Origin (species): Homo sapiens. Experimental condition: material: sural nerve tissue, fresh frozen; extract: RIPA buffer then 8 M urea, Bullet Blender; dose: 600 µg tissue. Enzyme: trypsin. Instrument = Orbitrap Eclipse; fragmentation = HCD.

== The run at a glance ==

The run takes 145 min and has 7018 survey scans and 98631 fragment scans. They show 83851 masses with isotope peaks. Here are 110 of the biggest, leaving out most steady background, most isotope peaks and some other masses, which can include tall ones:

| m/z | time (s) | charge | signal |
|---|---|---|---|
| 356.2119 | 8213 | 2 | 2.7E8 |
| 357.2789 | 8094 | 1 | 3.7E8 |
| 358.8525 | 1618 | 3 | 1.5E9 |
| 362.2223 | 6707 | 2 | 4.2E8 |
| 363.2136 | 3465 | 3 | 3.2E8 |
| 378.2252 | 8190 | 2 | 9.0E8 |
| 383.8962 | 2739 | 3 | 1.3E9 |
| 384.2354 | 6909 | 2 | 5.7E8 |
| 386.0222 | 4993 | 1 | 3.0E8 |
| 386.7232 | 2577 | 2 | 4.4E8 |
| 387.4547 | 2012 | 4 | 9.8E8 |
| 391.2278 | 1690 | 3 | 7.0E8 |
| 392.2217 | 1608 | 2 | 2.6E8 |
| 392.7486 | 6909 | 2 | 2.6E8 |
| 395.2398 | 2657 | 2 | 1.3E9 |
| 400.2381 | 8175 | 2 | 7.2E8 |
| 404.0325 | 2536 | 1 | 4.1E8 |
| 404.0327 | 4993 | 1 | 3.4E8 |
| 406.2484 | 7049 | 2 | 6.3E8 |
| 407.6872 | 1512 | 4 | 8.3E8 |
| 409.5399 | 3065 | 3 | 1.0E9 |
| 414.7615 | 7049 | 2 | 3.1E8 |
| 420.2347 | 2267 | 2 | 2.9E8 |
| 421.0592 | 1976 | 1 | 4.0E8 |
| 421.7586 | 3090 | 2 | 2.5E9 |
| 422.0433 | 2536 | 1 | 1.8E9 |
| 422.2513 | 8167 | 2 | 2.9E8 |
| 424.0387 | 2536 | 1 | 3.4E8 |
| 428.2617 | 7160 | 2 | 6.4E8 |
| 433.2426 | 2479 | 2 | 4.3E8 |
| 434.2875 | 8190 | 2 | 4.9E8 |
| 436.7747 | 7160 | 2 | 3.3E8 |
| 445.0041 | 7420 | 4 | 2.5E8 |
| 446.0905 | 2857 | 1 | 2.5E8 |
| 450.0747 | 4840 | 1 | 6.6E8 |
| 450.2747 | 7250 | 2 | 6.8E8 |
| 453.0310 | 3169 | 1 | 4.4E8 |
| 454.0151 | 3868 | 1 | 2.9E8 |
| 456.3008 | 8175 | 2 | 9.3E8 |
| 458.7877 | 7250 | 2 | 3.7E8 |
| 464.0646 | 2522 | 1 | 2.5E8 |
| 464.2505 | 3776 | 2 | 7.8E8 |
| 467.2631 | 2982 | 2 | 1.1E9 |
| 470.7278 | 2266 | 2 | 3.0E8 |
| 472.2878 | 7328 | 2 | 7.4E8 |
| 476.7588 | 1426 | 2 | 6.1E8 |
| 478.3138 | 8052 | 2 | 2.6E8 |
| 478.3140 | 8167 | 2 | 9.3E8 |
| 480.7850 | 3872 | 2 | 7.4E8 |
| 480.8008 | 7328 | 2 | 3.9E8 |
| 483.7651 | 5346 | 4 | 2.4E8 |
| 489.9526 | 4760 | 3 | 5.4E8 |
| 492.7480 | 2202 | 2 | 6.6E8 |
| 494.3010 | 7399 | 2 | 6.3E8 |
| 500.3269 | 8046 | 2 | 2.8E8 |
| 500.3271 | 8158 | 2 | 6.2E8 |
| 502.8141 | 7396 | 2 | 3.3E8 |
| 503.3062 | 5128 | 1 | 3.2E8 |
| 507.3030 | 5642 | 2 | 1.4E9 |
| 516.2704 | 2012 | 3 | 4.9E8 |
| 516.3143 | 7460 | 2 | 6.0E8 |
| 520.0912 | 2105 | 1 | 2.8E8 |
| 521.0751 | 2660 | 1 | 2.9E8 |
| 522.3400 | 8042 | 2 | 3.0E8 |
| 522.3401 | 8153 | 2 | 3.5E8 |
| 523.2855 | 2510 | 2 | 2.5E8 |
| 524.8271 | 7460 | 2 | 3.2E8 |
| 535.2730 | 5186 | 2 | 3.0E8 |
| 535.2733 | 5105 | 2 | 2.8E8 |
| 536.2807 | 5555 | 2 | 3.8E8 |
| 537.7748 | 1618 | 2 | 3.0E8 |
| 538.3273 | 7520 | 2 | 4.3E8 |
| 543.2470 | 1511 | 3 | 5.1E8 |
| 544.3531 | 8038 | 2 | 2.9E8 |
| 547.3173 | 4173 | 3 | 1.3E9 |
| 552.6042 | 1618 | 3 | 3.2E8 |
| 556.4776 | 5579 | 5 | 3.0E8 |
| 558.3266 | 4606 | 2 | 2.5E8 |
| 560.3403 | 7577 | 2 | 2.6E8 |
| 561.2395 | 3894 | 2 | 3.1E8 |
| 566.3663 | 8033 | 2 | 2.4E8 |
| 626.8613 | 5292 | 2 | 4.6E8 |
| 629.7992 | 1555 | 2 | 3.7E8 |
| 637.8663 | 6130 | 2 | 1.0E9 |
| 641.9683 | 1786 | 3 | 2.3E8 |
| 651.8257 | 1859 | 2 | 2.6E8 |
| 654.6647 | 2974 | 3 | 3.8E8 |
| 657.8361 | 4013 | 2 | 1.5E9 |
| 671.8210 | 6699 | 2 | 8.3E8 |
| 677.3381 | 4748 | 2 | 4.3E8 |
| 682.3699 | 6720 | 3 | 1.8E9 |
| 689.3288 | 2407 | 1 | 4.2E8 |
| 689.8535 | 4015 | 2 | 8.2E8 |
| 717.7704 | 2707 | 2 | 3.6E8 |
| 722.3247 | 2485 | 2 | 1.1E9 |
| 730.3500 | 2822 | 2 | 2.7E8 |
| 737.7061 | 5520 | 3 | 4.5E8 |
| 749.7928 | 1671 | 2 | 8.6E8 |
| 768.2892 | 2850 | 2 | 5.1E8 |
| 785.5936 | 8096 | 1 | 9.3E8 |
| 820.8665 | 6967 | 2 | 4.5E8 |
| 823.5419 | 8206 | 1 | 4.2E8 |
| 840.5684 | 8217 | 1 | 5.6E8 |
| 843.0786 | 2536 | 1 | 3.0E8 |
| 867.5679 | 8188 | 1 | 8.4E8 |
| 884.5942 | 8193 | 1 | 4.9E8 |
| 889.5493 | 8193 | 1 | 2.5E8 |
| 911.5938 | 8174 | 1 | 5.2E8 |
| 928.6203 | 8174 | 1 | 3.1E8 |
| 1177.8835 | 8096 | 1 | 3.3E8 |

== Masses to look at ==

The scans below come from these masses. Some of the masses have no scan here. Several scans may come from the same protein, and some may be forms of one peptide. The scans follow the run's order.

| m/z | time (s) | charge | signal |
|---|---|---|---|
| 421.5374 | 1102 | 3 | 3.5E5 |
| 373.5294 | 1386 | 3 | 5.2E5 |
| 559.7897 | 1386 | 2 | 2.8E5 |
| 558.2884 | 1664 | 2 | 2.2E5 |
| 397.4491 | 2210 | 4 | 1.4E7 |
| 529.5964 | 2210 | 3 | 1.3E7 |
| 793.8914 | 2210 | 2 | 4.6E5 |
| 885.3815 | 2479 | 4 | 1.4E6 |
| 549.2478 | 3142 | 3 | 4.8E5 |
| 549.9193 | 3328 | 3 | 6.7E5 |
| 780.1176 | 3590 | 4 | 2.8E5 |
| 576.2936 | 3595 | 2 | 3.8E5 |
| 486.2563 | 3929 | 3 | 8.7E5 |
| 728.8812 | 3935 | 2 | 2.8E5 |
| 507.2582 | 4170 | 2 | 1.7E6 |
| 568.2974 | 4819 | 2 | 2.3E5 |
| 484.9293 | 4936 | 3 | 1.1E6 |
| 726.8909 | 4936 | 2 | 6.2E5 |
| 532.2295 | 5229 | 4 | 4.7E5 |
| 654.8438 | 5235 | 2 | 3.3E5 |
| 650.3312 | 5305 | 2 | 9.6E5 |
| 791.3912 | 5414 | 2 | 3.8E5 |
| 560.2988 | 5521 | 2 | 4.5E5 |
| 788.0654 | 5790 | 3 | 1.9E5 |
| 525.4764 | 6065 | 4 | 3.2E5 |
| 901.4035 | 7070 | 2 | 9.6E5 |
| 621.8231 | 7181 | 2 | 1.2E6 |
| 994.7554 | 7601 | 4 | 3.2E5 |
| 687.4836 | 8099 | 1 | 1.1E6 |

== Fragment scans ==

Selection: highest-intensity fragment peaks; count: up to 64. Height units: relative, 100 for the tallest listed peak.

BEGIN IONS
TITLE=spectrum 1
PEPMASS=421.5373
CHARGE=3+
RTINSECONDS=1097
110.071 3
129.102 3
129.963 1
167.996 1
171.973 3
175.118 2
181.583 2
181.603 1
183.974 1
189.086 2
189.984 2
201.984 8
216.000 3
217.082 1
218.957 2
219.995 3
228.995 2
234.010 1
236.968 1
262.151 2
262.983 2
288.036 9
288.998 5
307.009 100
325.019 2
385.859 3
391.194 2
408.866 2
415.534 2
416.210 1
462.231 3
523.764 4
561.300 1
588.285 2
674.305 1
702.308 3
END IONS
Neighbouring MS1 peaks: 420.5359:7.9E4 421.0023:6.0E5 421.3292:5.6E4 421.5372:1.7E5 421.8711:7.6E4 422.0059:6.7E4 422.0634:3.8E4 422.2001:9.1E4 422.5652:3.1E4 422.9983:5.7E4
Best hit: SEERAEVAESR, 0.90
Labelled peaks:
523.764  y9++
462.231  y4
702.308  b6
262.151  y2
189.086  a2
588.285  y10++
415.534  parent-H2O+++
391.194  y3
175.118  y1
561.300  y5
217.082  b2

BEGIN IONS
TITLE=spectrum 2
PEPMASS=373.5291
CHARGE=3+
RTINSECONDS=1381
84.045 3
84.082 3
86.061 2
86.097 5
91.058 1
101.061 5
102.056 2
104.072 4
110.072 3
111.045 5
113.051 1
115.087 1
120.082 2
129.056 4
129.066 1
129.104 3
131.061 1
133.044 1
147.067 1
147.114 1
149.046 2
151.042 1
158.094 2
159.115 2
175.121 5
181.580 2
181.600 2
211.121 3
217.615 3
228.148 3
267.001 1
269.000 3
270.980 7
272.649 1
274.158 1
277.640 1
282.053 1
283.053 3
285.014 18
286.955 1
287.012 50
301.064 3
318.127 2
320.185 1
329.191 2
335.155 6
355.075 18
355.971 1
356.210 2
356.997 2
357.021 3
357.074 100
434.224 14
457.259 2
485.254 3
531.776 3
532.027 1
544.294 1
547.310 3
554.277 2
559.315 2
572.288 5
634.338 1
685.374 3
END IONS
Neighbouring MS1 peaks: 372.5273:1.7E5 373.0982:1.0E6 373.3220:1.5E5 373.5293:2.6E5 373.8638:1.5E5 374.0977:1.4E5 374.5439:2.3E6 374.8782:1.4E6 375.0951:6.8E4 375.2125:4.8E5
Best hit: ARQESLVC(cam)R, 0.99
Labelled peaks:
434.224  y3
335.155  y2
86.097  L/I immonium
572.288  b5
175.121  y1
84.045  E-H2O immonium
211.121  b2-NH3
547.310  y4
485.254  b4
228.148  b2
217.615  y3++
685.374  b6
554.277  b5-H2O
102.056  E immonium
318.127  y2-NH3
457.259  a4
356.210  b3
158.094  y1-NH3
277.640  b5-H2O++
634.338  y5
133.044  C(cam) immonium
544.294  a5
274.158  y4++

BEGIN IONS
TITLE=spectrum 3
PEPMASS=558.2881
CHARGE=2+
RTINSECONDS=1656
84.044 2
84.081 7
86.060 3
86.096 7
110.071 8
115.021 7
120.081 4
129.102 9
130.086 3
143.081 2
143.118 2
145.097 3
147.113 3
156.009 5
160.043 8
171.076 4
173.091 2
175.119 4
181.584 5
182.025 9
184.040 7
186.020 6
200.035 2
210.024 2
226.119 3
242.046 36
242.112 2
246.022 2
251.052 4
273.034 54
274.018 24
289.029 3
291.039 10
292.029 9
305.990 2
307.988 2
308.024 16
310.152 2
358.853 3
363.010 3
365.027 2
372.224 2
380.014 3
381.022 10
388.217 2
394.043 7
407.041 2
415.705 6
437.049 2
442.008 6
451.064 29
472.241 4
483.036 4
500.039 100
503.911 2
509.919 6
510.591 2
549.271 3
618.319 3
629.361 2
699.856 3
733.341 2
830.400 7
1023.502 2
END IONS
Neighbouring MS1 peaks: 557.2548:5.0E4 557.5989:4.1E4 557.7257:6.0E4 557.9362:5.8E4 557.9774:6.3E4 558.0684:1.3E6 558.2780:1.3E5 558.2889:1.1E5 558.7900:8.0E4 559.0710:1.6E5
Best hit: ATLPDADKER, 0.60 / another sequence or form, 0.40
Labelled peaks:
86.096  L/I immonium
830.400  y7
84.081  K-NH3 immonium
415.705  y7++
175.119  y1
472.241  y8++
618.319  y5
145.097  a2
84.044  E-H2O immonium
733.341  y6
173.091  b2

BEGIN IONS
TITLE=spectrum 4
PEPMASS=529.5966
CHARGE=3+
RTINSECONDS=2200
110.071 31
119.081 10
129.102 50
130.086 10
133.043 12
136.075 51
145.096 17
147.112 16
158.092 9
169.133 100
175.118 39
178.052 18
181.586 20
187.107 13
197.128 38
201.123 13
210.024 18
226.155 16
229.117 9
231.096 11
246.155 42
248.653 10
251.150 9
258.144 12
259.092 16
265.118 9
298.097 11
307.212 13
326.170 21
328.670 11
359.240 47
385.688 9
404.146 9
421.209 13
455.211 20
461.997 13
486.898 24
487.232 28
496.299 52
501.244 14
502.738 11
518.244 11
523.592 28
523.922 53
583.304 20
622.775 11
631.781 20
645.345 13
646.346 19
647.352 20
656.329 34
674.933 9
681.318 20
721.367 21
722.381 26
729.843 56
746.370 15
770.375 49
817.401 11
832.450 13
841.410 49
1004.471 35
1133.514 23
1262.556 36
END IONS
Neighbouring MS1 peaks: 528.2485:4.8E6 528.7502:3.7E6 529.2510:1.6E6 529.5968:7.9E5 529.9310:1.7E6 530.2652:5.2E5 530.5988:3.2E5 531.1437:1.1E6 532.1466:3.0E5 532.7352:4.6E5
Best hit: KPVEEYANC(cam)HLAR, 0.99
Labelled peaks:
169.133  PV-CO internal
729.843  y12++
523.922  parent-NH3+++
496.299  y4
136.075  Y immonium
770.375  y6
841.410  y7
359.240  y3
246.155  y2
175.118  y1
197.128  PV internal
1262.556  y10
1004.471  y8
656.329  y5
110.071  H immonium
487.232  y12+++ isotope
523.592  parent-H2O+++
486.898  y12+++
1133.514  y9
326.170  PVE internal
681.318  y11++
455.211  PVEE internal
583.304  b5
631.781  y10++
259.092  EE internal
226.155  b2
746.370  b6
201.123  VE-CO internal
307.212  b3-H2O
421.209  y7++
133.043  C(cam) immonium
231.096  EE-CO internal
328.670  y5++
622.775  y10-H2O++
298.097  C(cam)H internal
817.401  b7
502.738  y8++
248.653  y4++
229.117  VE internal
251.150  HL internal
158.092  y1-NH3
385.688  y6++

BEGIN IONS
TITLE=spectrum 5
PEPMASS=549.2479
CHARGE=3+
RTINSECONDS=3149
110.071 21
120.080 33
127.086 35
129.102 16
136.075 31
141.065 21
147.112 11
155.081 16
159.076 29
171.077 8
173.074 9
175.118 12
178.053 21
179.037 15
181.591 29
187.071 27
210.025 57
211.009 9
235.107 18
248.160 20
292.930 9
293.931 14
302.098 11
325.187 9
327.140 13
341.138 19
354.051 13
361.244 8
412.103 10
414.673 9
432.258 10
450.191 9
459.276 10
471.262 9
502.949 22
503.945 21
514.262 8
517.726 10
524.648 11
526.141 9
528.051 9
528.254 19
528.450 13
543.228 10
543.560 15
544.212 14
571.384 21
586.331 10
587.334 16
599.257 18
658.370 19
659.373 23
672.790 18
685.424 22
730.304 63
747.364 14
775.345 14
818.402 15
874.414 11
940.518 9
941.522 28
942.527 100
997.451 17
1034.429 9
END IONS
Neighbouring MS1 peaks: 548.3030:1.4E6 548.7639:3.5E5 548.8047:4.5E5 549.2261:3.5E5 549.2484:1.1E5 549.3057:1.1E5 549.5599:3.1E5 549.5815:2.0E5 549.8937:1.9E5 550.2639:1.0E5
Best hit: M(ox)VE(-h2o)EGHFAAEDVASR, 0.20 / M(ox)VEE(-h2o)GHFAAEDVASR, 0.20 / another sequence or form, 0.60
Labelled peaks, assuming the first:
120.080  F immonium
110.071  H immonium
341.138  b6++
818.402  y8
544.212  b5
747.364  y7
175.118  y1
432.258  y4
414.673  b7++
450.191  b8++

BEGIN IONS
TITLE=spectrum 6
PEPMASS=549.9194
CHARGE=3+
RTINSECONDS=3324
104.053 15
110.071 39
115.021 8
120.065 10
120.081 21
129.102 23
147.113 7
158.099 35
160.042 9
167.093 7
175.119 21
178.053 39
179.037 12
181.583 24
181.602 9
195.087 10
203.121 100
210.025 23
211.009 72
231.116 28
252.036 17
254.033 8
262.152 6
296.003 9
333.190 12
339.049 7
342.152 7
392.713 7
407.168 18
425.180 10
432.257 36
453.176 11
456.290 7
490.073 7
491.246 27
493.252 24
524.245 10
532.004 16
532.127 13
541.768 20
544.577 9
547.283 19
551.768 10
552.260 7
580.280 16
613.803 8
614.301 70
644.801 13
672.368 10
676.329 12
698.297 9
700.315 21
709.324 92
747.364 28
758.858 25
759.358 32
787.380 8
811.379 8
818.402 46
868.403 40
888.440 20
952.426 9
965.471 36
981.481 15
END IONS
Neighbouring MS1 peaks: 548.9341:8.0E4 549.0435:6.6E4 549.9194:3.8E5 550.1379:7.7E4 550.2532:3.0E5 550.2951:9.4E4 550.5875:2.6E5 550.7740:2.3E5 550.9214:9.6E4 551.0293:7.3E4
Best hit: MVEEGHFAAEDVASR, 0.99
Labelled peaks:
203.121  a2
709.324  y13++
818.402  y8
110.071  H immonium
965.471  y9
432.257  y4
759.358  y14++ isotope
747.364  y7
231.116  b2
758.858  y14++
700.315  y13-H2O++
120.081  F immonium
175.119  y1
547.283  y5
580.280  y11++
104.053  M immonium
644.801  y12++
676.329  y6
333.190  y3
453.176  EEGH internal
195.087  GH internal
551.768  y10++
342.152  b3-H2O
167.093  GH-CO internal
262.152  y2

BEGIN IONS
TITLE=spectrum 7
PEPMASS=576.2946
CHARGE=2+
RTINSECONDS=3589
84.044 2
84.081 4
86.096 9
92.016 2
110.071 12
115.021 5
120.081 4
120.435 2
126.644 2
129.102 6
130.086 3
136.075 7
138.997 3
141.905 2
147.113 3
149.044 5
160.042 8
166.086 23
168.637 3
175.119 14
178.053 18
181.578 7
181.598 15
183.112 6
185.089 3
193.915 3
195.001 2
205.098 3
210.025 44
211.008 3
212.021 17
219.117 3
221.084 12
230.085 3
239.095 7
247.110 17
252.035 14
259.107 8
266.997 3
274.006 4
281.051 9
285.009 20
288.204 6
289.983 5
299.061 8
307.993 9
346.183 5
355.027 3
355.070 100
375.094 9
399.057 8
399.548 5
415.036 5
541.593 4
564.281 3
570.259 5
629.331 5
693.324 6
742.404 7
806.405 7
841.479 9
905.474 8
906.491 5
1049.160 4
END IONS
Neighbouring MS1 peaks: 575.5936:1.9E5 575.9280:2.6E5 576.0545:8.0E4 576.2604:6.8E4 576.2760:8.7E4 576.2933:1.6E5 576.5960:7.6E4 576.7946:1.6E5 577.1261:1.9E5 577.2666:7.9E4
Best hit: VM(ox)VIEM(ox)ELR, 0.90
Labelled peaks:
247.110  b2
175.119  y1
841.479  y7-CH4SO
86.096  L/I immonium
905.474  y7
742.404  y6-CH4SO
806.405  y6
288.204  y2
693.324  y5
183.112  b2-CH4SO
346.183  b3
564.281  y4
219.117  a2
84.044  E-H2O immonium

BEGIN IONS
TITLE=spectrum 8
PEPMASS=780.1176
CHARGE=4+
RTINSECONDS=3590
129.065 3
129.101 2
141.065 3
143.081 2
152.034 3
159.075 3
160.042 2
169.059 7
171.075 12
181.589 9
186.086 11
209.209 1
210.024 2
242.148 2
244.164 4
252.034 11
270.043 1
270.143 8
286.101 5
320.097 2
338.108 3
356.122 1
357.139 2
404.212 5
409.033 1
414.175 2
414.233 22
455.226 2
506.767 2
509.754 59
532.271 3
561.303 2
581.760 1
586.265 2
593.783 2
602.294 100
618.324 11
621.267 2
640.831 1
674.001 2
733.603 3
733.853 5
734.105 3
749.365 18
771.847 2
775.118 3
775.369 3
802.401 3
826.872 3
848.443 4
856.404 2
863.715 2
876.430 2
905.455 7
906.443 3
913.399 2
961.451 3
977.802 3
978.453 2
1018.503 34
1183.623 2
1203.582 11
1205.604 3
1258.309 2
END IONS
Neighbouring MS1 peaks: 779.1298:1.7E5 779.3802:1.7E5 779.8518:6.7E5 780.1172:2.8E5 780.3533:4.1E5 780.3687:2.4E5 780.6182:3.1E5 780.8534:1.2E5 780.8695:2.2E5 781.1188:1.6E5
Best hit: unidentified

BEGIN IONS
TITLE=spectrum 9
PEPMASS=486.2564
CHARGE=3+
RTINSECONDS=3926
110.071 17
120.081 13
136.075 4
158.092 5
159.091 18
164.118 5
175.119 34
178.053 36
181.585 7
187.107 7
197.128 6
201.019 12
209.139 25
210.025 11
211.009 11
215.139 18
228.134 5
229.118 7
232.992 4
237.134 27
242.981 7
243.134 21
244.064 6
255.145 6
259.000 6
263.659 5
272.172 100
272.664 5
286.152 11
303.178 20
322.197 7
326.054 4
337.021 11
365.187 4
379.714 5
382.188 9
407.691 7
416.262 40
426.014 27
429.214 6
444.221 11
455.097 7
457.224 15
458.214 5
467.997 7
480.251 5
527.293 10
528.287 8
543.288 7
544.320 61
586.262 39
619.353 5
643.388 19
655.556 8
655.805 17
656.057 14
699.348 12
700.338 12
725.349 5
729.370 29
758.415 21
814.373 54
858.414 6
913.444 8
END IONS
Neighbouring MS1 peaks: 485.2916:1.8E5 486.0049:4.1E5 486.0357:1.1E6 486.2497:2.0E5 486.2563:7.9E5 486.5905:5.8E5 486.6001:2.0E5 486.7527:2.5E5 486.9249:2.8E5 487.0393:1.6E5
Best hit: HVYGELDVQIQR, 0.99
Labelled peaks:
544.320  y4
814.373  b7
416.262  y3
586.262  b5
175.119  y1
237.134  b2
209.139  a2
758.415  y6
243.134  EL internal
303.178  y2
643.388  y5
215.139  EL-CO internal
110.071  H immonium
457.224  b4
699.348  b6
286.152  y2-NH3
527.293  y4-NH3
382.188  b3-H2O
913.444  b8
229.118  LD internal
407.691  b7++
322.197  y5++
228.134  VQ internal
272.664  y4++
158.092  y1-NH3
379.714  y6++
480.251  parent-H2O+++
136.075  Y immonium

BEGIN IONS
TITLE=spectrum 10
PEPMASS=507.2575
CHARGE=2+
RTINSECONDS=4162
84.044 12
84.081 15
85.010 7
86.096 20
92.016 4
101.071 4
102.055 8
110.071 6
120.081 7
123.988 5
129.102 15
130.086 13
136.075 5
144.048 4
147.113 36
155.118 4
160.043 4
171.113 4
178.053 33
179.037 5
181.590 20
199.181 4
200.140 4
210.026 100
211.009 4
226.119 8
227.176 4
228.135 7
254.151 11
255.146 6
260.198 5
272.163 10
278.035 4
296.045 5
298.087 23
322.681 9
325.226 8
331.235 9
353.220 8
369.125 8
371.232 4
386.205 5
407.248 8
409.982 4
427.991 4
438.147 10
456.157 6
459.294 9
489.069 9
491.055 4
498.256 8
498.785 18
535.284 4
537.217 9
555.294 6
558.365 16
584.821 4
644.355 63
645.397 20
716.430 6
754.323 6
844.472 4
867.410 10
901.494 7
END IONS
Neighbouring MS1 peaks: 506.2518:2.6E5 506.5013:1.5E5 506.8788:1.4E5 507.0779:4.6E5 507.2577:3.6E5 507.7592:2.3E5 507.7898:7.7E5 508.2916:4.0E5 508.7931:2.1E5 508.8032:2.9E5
Best hit: C(pyrocam)GPASVQAIK, 0.75 / another sequence or form, 0.25
Labelled peaks:
147.113  y1
298.087  b3
645.397  y6
86.096  L/I immonium
558.365  y5
129.102  y1-H2O
84.081  K-NH3 immonium
130.086  y1-NH3
84.044  Q-NH3 immonium
867.410  b9
438.147  b5-H2O
459.294  y4
331.235  y3
537.217  b6-H2O
407.248  y8++
498.256  parent-H2O++
226.119  GPA internal
369.125  b4
754.323  b8
456.157  b5
716.430  y7
386.205  ASVQ internal
260.198  y2
101.071  Q immonium

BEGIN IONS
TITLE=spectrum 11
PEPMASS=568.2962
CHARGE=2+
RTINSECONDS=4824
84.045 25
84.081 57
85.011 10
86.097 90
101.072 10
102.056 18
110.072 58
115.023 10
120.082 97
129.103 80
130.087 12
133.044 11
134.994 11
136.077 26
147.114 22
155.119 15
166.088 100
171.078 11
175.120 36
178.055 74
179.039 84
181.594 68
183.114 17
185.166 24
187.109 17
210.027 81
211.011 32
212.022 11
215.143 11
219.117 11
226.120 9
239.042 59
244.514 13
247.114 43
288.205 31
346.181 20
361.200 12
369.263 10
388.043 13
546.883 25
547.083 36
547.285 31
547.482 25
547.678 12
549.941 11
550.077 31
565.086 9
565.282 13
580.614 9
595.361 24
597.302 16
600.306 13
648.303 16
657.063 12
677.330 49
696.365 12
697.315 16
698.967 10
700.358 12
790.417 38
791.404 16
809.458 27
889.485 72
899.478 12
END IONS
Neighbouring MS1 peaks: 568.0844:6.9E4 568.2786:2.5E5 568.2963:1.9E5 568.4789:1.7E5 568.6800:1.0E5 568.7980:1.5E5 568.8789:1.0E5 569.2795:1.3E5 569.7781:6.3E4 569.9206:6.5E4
Relative to scan 7, this peptide measures about 16.00 Da lighter. The peaks in common include scan 7's b2, b3, y1 and y2. Moved by the same mass: that scan's y5 to 677.330, y6 to 790.417, y7 to 889.485.
Best hit: VM(ox)VIEMELR, 0.99
Labelled peaks:
86.097  L/I immonium
889.485  y7
677.330  y5
247.114  b2
790.417  y6
175.120  y1
288.205  y2
84.045  E-H2O immonium
346.181  b3
102.056  E immonium
183.114  b2-CH4SO
219.117  a2

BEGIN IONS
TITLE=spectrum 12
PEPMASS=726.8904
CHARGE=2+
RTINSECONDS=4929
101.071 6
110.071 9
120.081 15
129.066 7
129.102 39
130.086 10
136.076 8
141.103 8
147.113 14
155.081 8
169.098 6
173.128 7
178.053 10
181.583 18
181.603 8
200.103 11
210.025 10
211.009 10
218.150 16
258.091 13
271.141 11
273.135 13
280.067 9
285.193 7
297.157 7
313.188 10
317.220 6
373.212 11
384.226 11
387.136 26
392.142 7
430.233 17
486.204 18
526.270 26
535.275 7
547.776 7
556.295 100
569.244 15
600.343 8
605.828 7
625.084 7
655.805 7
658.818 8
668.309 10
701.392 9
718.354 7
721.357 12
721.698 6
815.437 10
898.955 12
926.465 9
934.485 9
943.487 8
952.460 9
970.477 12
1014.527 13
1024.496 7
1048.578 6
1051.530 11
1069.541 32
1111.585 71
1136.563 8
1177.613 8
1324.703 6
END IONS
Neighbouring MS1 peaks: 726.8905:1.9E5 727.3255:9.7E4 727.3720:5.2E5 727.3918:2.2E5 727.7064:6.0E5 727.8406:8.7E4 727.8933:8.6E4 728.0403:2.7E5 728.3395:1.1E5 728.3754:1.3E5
Best hit: KFEDFQVELVAK, 0.90
Labelled peaks:
129.102  y1-H2O
218.150  y2
120.081  F immonium
147.113  y1
130.086  y1-NH3
1177.613  y10
1136.563  b9
1048.578  y9
317.220  y3
101.071  Q immonium

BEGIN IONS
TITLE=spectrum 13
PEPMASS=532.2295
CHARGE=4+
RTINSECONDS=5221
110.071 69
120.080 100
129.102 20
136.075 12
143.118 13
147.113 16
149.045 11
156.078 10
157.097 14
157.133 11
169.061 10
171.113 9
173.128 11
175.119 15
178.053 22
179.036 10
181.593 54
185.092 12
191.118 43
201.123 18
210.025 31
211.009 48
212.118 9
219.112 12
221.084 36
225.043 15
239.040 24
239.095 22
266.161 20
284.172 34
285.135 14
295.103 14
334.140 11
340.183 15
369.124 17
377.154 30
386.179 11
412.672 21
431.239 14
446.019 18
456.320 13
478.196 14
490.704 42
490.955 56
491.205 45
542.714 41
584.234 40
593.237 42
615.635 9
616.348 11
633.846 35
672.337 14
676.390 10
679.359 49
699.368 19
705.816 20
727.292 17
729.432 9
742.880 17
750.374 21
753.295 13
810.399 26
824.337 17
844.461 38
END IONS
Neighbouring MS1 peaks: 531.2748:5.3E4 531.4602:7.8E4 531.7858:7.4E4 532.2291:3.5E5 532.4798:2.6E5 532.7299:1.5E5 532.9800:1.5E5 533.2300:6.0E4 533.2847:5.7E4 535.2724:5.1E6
Best hit: no confident match

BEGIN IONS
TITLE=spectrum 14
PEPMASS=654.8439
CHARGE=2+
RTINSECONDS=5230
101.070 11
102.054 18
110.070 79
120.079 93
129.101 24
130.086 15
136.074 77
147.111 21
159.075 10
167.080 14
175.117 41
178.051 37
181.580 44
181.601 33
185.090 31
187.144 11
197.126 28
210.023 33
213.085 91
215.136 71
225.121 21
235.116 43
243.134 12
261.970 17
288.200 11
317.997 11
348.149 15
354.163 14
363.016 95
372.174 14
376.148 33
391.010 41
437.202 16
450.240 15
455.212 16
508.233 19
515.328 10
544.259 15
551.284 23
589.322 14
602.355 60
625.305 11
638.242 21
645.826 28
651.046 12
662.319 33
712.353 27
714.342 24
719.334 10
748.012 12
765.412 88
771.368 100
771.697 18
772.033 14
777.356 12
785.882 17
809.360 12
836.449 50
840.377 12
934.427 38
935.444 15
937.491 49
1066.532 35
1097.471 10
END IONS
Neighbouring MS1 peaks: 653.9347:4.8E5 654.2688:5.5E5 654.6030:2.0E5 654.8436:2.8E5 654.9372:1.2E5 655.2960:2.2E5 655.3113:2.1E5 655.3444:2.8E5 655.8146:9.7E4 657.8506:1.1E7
Best hit: ELETAYSNLLR, 0.99
Labelled peaks:
765.412  y6
136.074  Y immonium
215.136  a2
602.355  y5
836.449  y7
937.491  y8
175.117  y1
1066.532  y9
645.826  parent-H2O++
225.121  b2-H2O
102.054  a1
455.212  b4-H2O
544.259  b5
354.163  b3-H2O
372.174  b3
243.134  b2
288.200  y2
515.328  y4

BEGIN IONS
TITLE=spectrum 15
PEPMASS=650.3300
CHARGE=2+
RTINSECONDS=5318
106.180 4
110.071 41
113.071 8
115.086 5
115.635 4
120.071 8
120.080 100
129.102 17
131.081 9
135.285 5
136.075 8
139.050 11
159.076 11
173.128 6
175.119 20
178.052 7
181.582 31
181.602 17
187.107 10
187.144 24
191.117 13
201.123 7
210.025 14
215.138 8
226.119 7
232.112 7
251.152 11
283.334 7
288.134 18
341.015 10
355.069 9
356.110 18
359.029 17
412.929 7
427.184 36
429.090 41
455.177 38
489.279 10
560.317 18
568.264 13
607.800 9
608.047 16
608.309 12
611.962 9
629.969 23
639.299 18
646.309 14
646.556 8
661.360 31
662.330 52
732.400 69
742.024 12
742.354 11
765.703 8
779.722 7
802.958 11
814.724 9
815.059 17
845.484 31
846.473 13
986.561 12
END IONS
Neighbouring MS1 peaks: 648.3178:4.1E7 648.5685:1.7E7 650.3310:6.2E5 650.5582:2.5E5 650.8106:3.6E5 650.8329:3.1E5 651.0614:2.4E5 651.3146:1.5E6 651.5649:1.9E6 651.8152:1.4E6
Best hit: (pyro)-QEDVIATANLSR, 0.99
Labelled peaks:
732.400  y7
455.177  b4
427.184  a4
661.360  y6
845.484  y8
175.119  y1
356.110  b3
639.299  b6
560.317  y5
568.264  b5
489.279  y4

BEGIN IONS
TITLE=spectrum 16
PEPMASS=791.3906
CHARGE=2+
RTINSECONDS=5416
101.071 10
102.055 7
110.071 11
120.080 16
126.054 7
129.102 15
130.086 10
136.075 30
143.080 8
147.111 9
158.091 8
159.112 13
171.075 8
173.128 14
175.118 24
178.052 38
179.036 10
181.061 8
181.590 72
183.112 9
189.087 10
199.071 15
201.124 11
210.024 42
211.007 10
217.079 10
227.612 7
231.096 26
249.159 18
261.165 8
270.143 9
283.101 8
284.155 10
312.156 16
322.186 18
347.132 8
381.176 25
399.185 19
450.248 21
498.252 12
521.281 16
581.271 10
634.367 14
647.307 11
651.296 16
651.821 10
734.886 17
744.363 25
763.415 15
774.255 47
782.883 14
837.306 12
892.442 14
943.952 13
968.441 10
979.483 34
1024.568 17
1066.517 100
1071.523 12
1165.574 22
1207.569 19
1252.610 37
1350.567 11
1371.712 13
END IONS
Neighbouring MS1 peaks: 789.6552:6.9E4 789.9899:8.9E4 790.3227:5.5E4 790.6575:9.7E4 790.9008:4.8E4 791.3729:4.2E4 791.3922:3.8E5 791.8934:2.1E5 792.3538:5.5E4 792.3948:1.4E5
Best hit: ESISVSSEQ(deam)LAQFR, 0.99
Labelled peaks:
1066.517  y9
1252.610  y11
979.483  y8
175.118  y1
1165.574  y10
450.248  y3
399.185  b4-H2O
322.186  y2
312.156  b3-H2O
521.281  y4
120.080  F immonium
199.071  b2-H2O
763.415  y6
782.883  parent-NH3++
634.367  y5
892.442  y7
498.252  b5-H2O
217.079  b2
101.071  Q immonium
189.087  a2
158.091  y1-NH3
102.055  a1

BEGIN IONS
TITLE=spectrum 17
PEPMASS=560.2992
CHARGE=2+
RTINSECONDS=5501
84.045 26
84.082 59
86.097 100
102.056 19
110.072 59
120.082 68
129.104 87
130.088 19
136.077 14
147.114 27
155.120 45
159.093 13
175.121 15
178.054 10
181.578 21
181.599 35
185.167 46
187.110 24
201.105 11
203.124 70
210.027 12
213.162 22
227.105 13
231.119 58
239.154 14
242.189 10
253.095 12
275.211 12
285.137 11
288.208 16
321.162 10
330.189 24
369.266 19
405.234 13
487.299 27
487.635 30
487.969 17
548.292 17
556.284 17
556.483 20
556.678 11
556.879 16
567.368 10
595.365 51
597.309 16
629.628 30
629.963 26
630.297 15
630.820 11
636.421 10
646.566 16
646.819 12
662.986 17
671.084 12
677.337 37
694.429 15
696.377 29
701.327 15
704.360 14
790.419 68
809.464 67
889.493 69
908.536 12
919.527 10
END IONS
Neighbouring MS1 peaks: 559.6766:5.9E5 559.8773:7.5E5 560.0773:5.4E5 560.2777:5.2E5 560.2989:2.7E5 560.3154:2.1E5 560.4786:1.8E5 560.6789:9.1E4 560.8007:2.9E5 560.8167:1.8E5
Compared with scan 11, this peptide measures about 15.99 Da lighter. The peaks in common include scan 11's y1, y2, y5, y6 and y7. Shifted by that mass: scan 11's b2 to 231.119, b3 to 330.189.
Best hit: VMVIEMELR, 0.99
Labelled peaks:
86.097  L/I immonium
203.124  a2
889.493  y7
790.419  y6
231.119  b2
677.337  y5
84.045  E-H2O immonium
330.189  b3
102.056  E immonium
548.292  y4
288.208  y2
175.121  y1
Likely interfering peptide: LVRPEVDVM(ox)C(cam)TAFHDNEETFLKK (5+), giving y1 147.114, b2 213.162, y2 275.211, b3 369.266, b5 595.365, b6 694.429, b7 809.464, b8 908.536

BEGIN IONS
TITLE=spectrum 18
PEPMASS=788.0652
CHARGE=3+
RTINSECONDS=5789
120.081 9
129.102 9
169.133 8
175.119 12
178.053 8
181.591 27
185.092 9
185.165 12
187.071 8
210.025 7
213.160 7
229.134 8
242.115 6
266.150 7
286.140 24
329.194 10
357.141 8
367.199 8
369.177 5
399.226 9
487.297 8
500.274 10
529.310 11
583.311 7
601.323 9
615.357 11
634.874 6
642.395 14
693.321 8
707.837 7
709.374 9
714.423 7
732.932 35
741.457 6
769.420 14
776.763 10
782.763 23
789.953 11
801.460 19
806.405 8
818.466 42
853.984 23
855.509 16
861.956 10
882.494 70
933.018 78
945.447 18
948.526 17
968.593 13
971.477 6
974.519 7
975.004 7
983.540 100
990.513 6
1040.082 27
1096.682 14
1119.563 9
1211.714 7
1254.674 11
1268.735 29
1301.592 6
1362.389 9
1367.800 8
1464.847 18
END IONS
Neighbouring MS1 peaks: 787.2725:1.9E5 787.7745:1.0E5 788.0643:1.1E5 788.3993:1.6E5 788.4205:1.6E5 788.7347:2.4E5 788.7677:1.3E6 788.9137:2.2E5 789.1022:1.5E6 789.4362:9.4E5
Best hit: KC(cam)QALSAADPGSDLFSVQALQR, 0.90
Labelled peaks:
801.460  y7
945.447  b9
948.526  y8
175.119  y1
615.357  y5
601.323  b5
709.374  y13++
120.081  F immonium
487.297  y4
714.423  y6
707.837  b14++
583.311  b5-H2O
1301.592  b13
Likely interfering peptide: ADVLTTGAGNPVGDKLNVITVGPR (3+), giving b2 187.071, b3 286.140, y3 329.194, b4 399.226, b5 500.274, y5 529.310, y6 642.395, y7 741.457, y8 855.509, y9 968.593, y10 1096.682, y11 1211.714, y12 1268.735, y13 1367.800, y14 1464.847

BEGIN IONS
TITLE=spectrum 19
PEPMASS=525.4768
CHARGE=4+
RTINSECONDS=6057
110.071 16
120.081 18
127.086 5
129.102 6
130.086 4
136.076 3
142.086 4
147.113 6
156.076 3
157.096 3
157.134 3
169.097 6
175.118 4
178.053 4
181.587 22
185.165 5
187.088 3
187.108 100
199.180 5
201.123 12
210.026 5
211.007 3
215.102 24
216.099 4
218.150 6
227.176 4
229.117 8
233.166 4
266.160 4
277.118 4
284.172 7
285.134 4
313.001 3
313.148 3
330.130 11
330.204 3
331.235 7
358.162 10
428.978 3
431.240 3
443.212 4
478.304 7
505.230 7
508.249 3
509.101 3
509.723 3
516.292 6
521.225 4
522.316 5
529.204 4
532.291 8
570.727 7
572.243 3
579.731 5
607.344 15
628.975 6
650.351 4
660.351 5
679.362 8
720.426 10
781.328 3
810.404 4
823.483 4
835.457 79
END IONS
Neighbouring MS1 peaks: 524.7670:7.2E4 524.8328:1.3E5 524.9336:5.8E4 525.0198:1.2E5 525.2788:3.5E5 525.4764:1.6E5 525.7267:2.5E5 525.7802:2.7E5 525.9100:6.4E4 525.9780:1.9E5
Best hit: PSQMEHAM(ox)ETMMFTFHK, 0.75 / PSQM(ox)EHAMETMMFTFHK, 0.15 / PSQMEHAMETM(ox)MFTFHK, 0.05
Labelled peaks, assuming the first:
120.081  F immonium
110.071  H immonium
679.362  y5
532.291  y4
284.172  y2
570.727  b10-H2O++
129.102  y1-H2O
147.113  y1
579.731  b10++
521.225  parent-NH3++++
130.086  y1-NH3
266.160  y2-H2O
810.404  y6
529.204  b9++
431.240  y3
781.328  b7
157.096  a2
313.148  b3
Likely interfering peptide: DVDLEFLAK (2+), giving b2 215.102, y2 218.150, b3 330.130, y3 331.235, b4 443.212, y4 478.304, y5 607.344, y6 720.426, y7 835.457

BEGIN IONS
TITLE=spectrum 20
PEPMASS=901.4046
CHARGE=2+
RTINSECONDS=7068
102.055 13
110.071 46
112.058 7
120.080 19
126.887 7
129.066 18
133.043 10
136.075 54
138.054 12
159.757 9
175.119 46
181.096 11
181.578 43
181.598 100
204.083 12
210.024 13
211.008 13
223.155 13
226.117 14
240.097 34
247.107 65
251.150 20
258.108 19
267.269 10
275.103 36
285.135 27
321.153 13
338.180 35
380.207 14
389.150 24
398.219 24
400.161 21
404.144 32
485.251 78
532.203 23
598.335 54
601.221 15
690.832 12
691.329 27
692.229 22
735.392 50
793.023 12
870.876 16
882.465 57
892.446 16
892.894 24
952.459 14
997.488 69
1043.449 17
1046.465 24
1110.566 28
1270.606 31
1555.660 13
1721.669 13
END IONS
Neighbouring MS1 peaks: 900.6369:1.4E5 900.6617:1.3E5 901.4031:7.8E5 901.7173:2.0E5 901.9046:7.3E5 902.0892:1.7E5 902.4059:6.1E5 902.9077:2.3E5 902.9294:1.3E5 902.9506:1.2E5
Best hit: (pyro)-QYEQC(cam)LDFHLFYR, 0.99
Labelled peaks:
485.251  y3
997.488  y7
247.107  a2
882.465  y6
136.075  Y immonium
598.335  y4
735.392  y5
175.119  y1
110.071  H immonium
275.103  b2
338.180  y2
240.097  EQ-H2O internal
404.144  b3
1270.606  y9
1110.566  y8
285.135  FH internal
398.219  FHL internal
389.150  C(cam)LD internal
892.894  parent-NH3++
532.203  b4
692.229  b5
400.161  DFH internal
251.150  HL internal
120.080  F immonium
258.108  EQ internal
102.055  E immonium
223.155  HL-CO internal
321.153  y2-NH3
690.832  y10-H2O++
133.043  C(cam) immonium

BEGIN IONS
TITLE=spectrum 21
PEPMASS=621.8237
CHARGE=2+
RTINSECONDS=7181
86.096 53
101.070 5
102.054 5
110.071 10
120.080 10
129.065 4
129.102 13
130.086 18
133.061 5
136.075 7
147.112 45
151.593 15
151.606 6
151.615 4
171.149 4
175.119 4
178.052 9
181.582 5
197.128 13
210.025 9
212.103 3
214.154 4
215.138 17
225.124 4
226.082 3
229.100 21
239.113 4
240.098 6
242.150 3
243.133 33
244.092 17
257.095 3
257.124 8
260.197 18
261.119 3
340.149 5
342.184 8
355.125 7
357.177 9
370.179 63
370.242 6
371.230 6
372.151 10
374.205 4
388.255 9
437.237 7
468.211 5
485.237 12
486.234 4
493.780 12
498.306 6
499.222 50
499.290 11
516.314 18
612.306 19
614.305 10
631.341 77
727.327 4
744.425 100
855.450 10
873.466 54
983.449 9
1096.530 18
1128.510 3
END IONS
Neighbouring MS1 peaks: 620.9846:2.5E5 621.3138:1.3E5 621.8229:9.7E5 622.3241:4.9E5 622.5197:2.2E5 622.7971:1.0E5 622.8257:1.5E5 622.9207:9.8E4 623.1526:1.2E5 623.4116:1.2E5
Best hit: C(pyrocam)LLELDQQIK, 0.75 / another sequence or form, 0.25
Labelled peaks:
744.425  y6
631.341  y5
370.179  b3
873.466  y7
86.096  L/I immonium
499.222  b4
147.112  y1
243.133  LE internal
229.100  a2
612.306  b5
516.314  y4
130.086  y1-NH3
260.197  y2
1096.530  b9
215.138  LE-CO internal
244.092  DQ internal
129.102  y1-H2O
485.237  LDQQ internal
493.780  y8++
499.290  y4-NH3
372.151  DQQ internal
855.450  y7-H2O
388.255  y3
983.449  b8
357.177  LDQ internal
257.124  QQ internal
342.184  a3
437.237  y7++
370.242  y3-H2O
371.230  y3-NH3
498.306  y4-H2O
101.070  Q immonium
102.054  E immonium
727.327  b6
214.154  QI-CO internal
225.124  LE-H2O internal
257.095  b2
242.150  QI internal

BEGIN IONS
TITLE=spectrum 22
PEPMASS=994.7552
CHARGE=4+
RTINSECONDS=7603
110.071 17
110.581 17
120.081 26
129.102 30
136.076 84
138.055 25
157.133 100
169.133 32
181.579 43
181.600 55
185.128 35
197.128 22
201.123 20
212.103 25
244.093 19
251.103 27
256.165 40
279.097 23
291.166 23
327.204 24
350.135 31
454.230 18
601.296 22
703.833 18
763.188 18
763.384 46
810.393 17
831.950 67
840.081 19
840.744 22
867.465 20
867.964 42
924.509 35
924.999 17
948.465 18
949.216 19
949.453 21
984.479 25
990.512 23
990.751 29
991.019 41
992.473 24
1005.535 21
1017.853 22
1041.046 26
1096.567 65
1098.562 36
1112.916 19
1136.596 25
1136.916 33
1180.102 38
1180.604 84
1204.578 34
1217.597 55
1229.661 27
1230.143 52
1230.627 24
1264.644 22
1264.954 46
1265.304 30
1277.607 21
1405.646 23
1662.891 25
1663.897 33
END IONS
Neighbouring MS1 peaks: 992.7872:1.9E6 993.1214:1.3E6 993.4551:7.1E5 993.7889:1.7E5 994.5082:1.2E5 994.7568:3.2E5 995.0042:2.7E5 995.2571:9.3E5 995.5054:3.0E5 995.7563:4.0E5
Best hit: AIAANEADAVTLDAGLVYDAYLAPNNLKPVVAEFYGSK with a sodium ion in place of a proton (+21.982 Da) (unlocalised), 0.40 / another sequence or form, 0.60
Labelled peaks:
157.133  a2
136.076  Y immonium
1180.604  y21++ isotope
831.950  y15++
1096.567  y10
867.964  y16++ isotope
256.165  b3
1180.102  y21++
1098.562  y20++
185.128  b2
1663.897  y15 isotope
350.135  YDA internal
129.102  y1-H2O
1229.661  y22++
1041.046  y19++
120.081  F immonium
1662.891  y15
327.204  b4
1405.646  b15
291.166  y3
990.512  parent-NH3++++
1264.644  y36+++
601.296  y5
1277.607  b13
1005.535  y18++
867.465  y16++
244.093  DAG internal
454.230  y4

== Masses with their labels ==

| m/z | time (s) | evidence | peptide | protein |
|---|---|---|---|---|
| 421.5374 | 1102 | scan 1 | SEERAEVAESR | TPM2 (or a close relative) |
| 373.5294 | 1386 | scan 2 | ARQESLVC(cam)R | SPTA1 |
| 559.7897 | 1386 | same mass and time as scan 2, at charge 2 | ARQESLVC(cam)R | SPTA1 |
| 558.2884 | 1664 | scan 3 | ATLPDADKER (uncertain) | ACTN1, if the peptide is right |
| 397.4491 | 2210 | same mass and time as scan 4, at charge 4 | KPVEEYANC(cam)HLAR | TF |
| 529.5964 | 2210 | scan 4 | KPVEEYANC(cam)HLAR | TF |
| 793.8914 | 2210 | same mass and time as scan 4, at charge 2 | KPVEEYANC(cam)HLAR | TF |
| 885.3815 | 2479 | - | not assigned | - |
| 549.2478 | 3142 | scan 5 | M(ox)VE(-h2o)EGHFAAEDVASR (only a guess) | SPTA1, if the peptide is right |
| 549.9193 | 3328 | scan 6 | MVEEGHFAAEDVASR | SPTA1 |
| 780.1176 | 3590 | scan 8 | not assigned | - |
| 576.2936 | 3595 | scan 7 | VM(ox)VIEM(ox)ELR | MPZ |
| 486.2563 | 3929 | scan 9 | HVYGELDVQIQR | F13A1 |
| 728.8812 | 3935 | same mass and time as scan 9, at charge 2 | HVYGELDVQIQR | F13A1 |
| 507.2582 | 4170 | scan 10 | C(pyrocam)GPASVQAIK (uncertain) | F13A1, if the peptide is right |
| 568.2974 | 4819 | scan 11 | VM(ox)VIEMELR | MPZ |
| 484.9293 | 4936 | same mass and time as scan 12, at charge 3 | KFEDFQVELVAK | SPTA1 |
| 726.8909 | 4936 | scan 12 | KFEDFQVELVAK | SPTA1 |
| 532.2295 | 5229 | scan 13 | not assigned | - |
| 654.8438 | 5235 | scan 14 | ELETAYSNLLR | MYOC |
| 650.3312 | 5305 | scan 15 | (pyro)-QEDVIATANLSR | TLN1 (or a close relative) |
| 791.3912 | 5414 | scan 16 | ESISVSSEQ(deam)LAQFR | CA1 |
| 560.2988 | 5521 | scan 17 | VMVIEMELR | MPZ |
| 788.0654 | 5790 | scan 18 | KC(cam)QALSAADPGSDLFSVQALQR | SPTA1 |
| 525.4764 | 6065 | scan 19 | PSQMEHAM(ox)ETMMFTFHK (site uncertain) | S100A10 |
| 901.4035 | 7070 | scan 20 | (pyro)-QYEQC(cam)LDFHLFYR | SPTA1 |
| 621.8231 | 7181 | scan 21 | C(pyrocam)LLELDQQIK (uncertain) | SPTA1, if the peptide is right |
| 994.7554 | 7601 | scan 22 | AIAANEADAVTLDAGLVYDAYLAPNNLKPVVAEFYGSK and a sodium ion in place of a proton (+21.982 Da), position not fixed by the fragments (only a guess) | TF, if the peptide is right |
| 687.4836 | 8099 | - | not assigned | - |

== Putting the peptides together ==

- Scans 2, 6, 12, 18 and 20: 5 peptides of Spectrin alpha chain, erythrocytic 1 (SPTA1, P02549). These scans cover residues 199-210, 471-483, 766-774, 859-873 and 1202-1223 of its 2419 residues. Scans 5 and 21 may belong here too.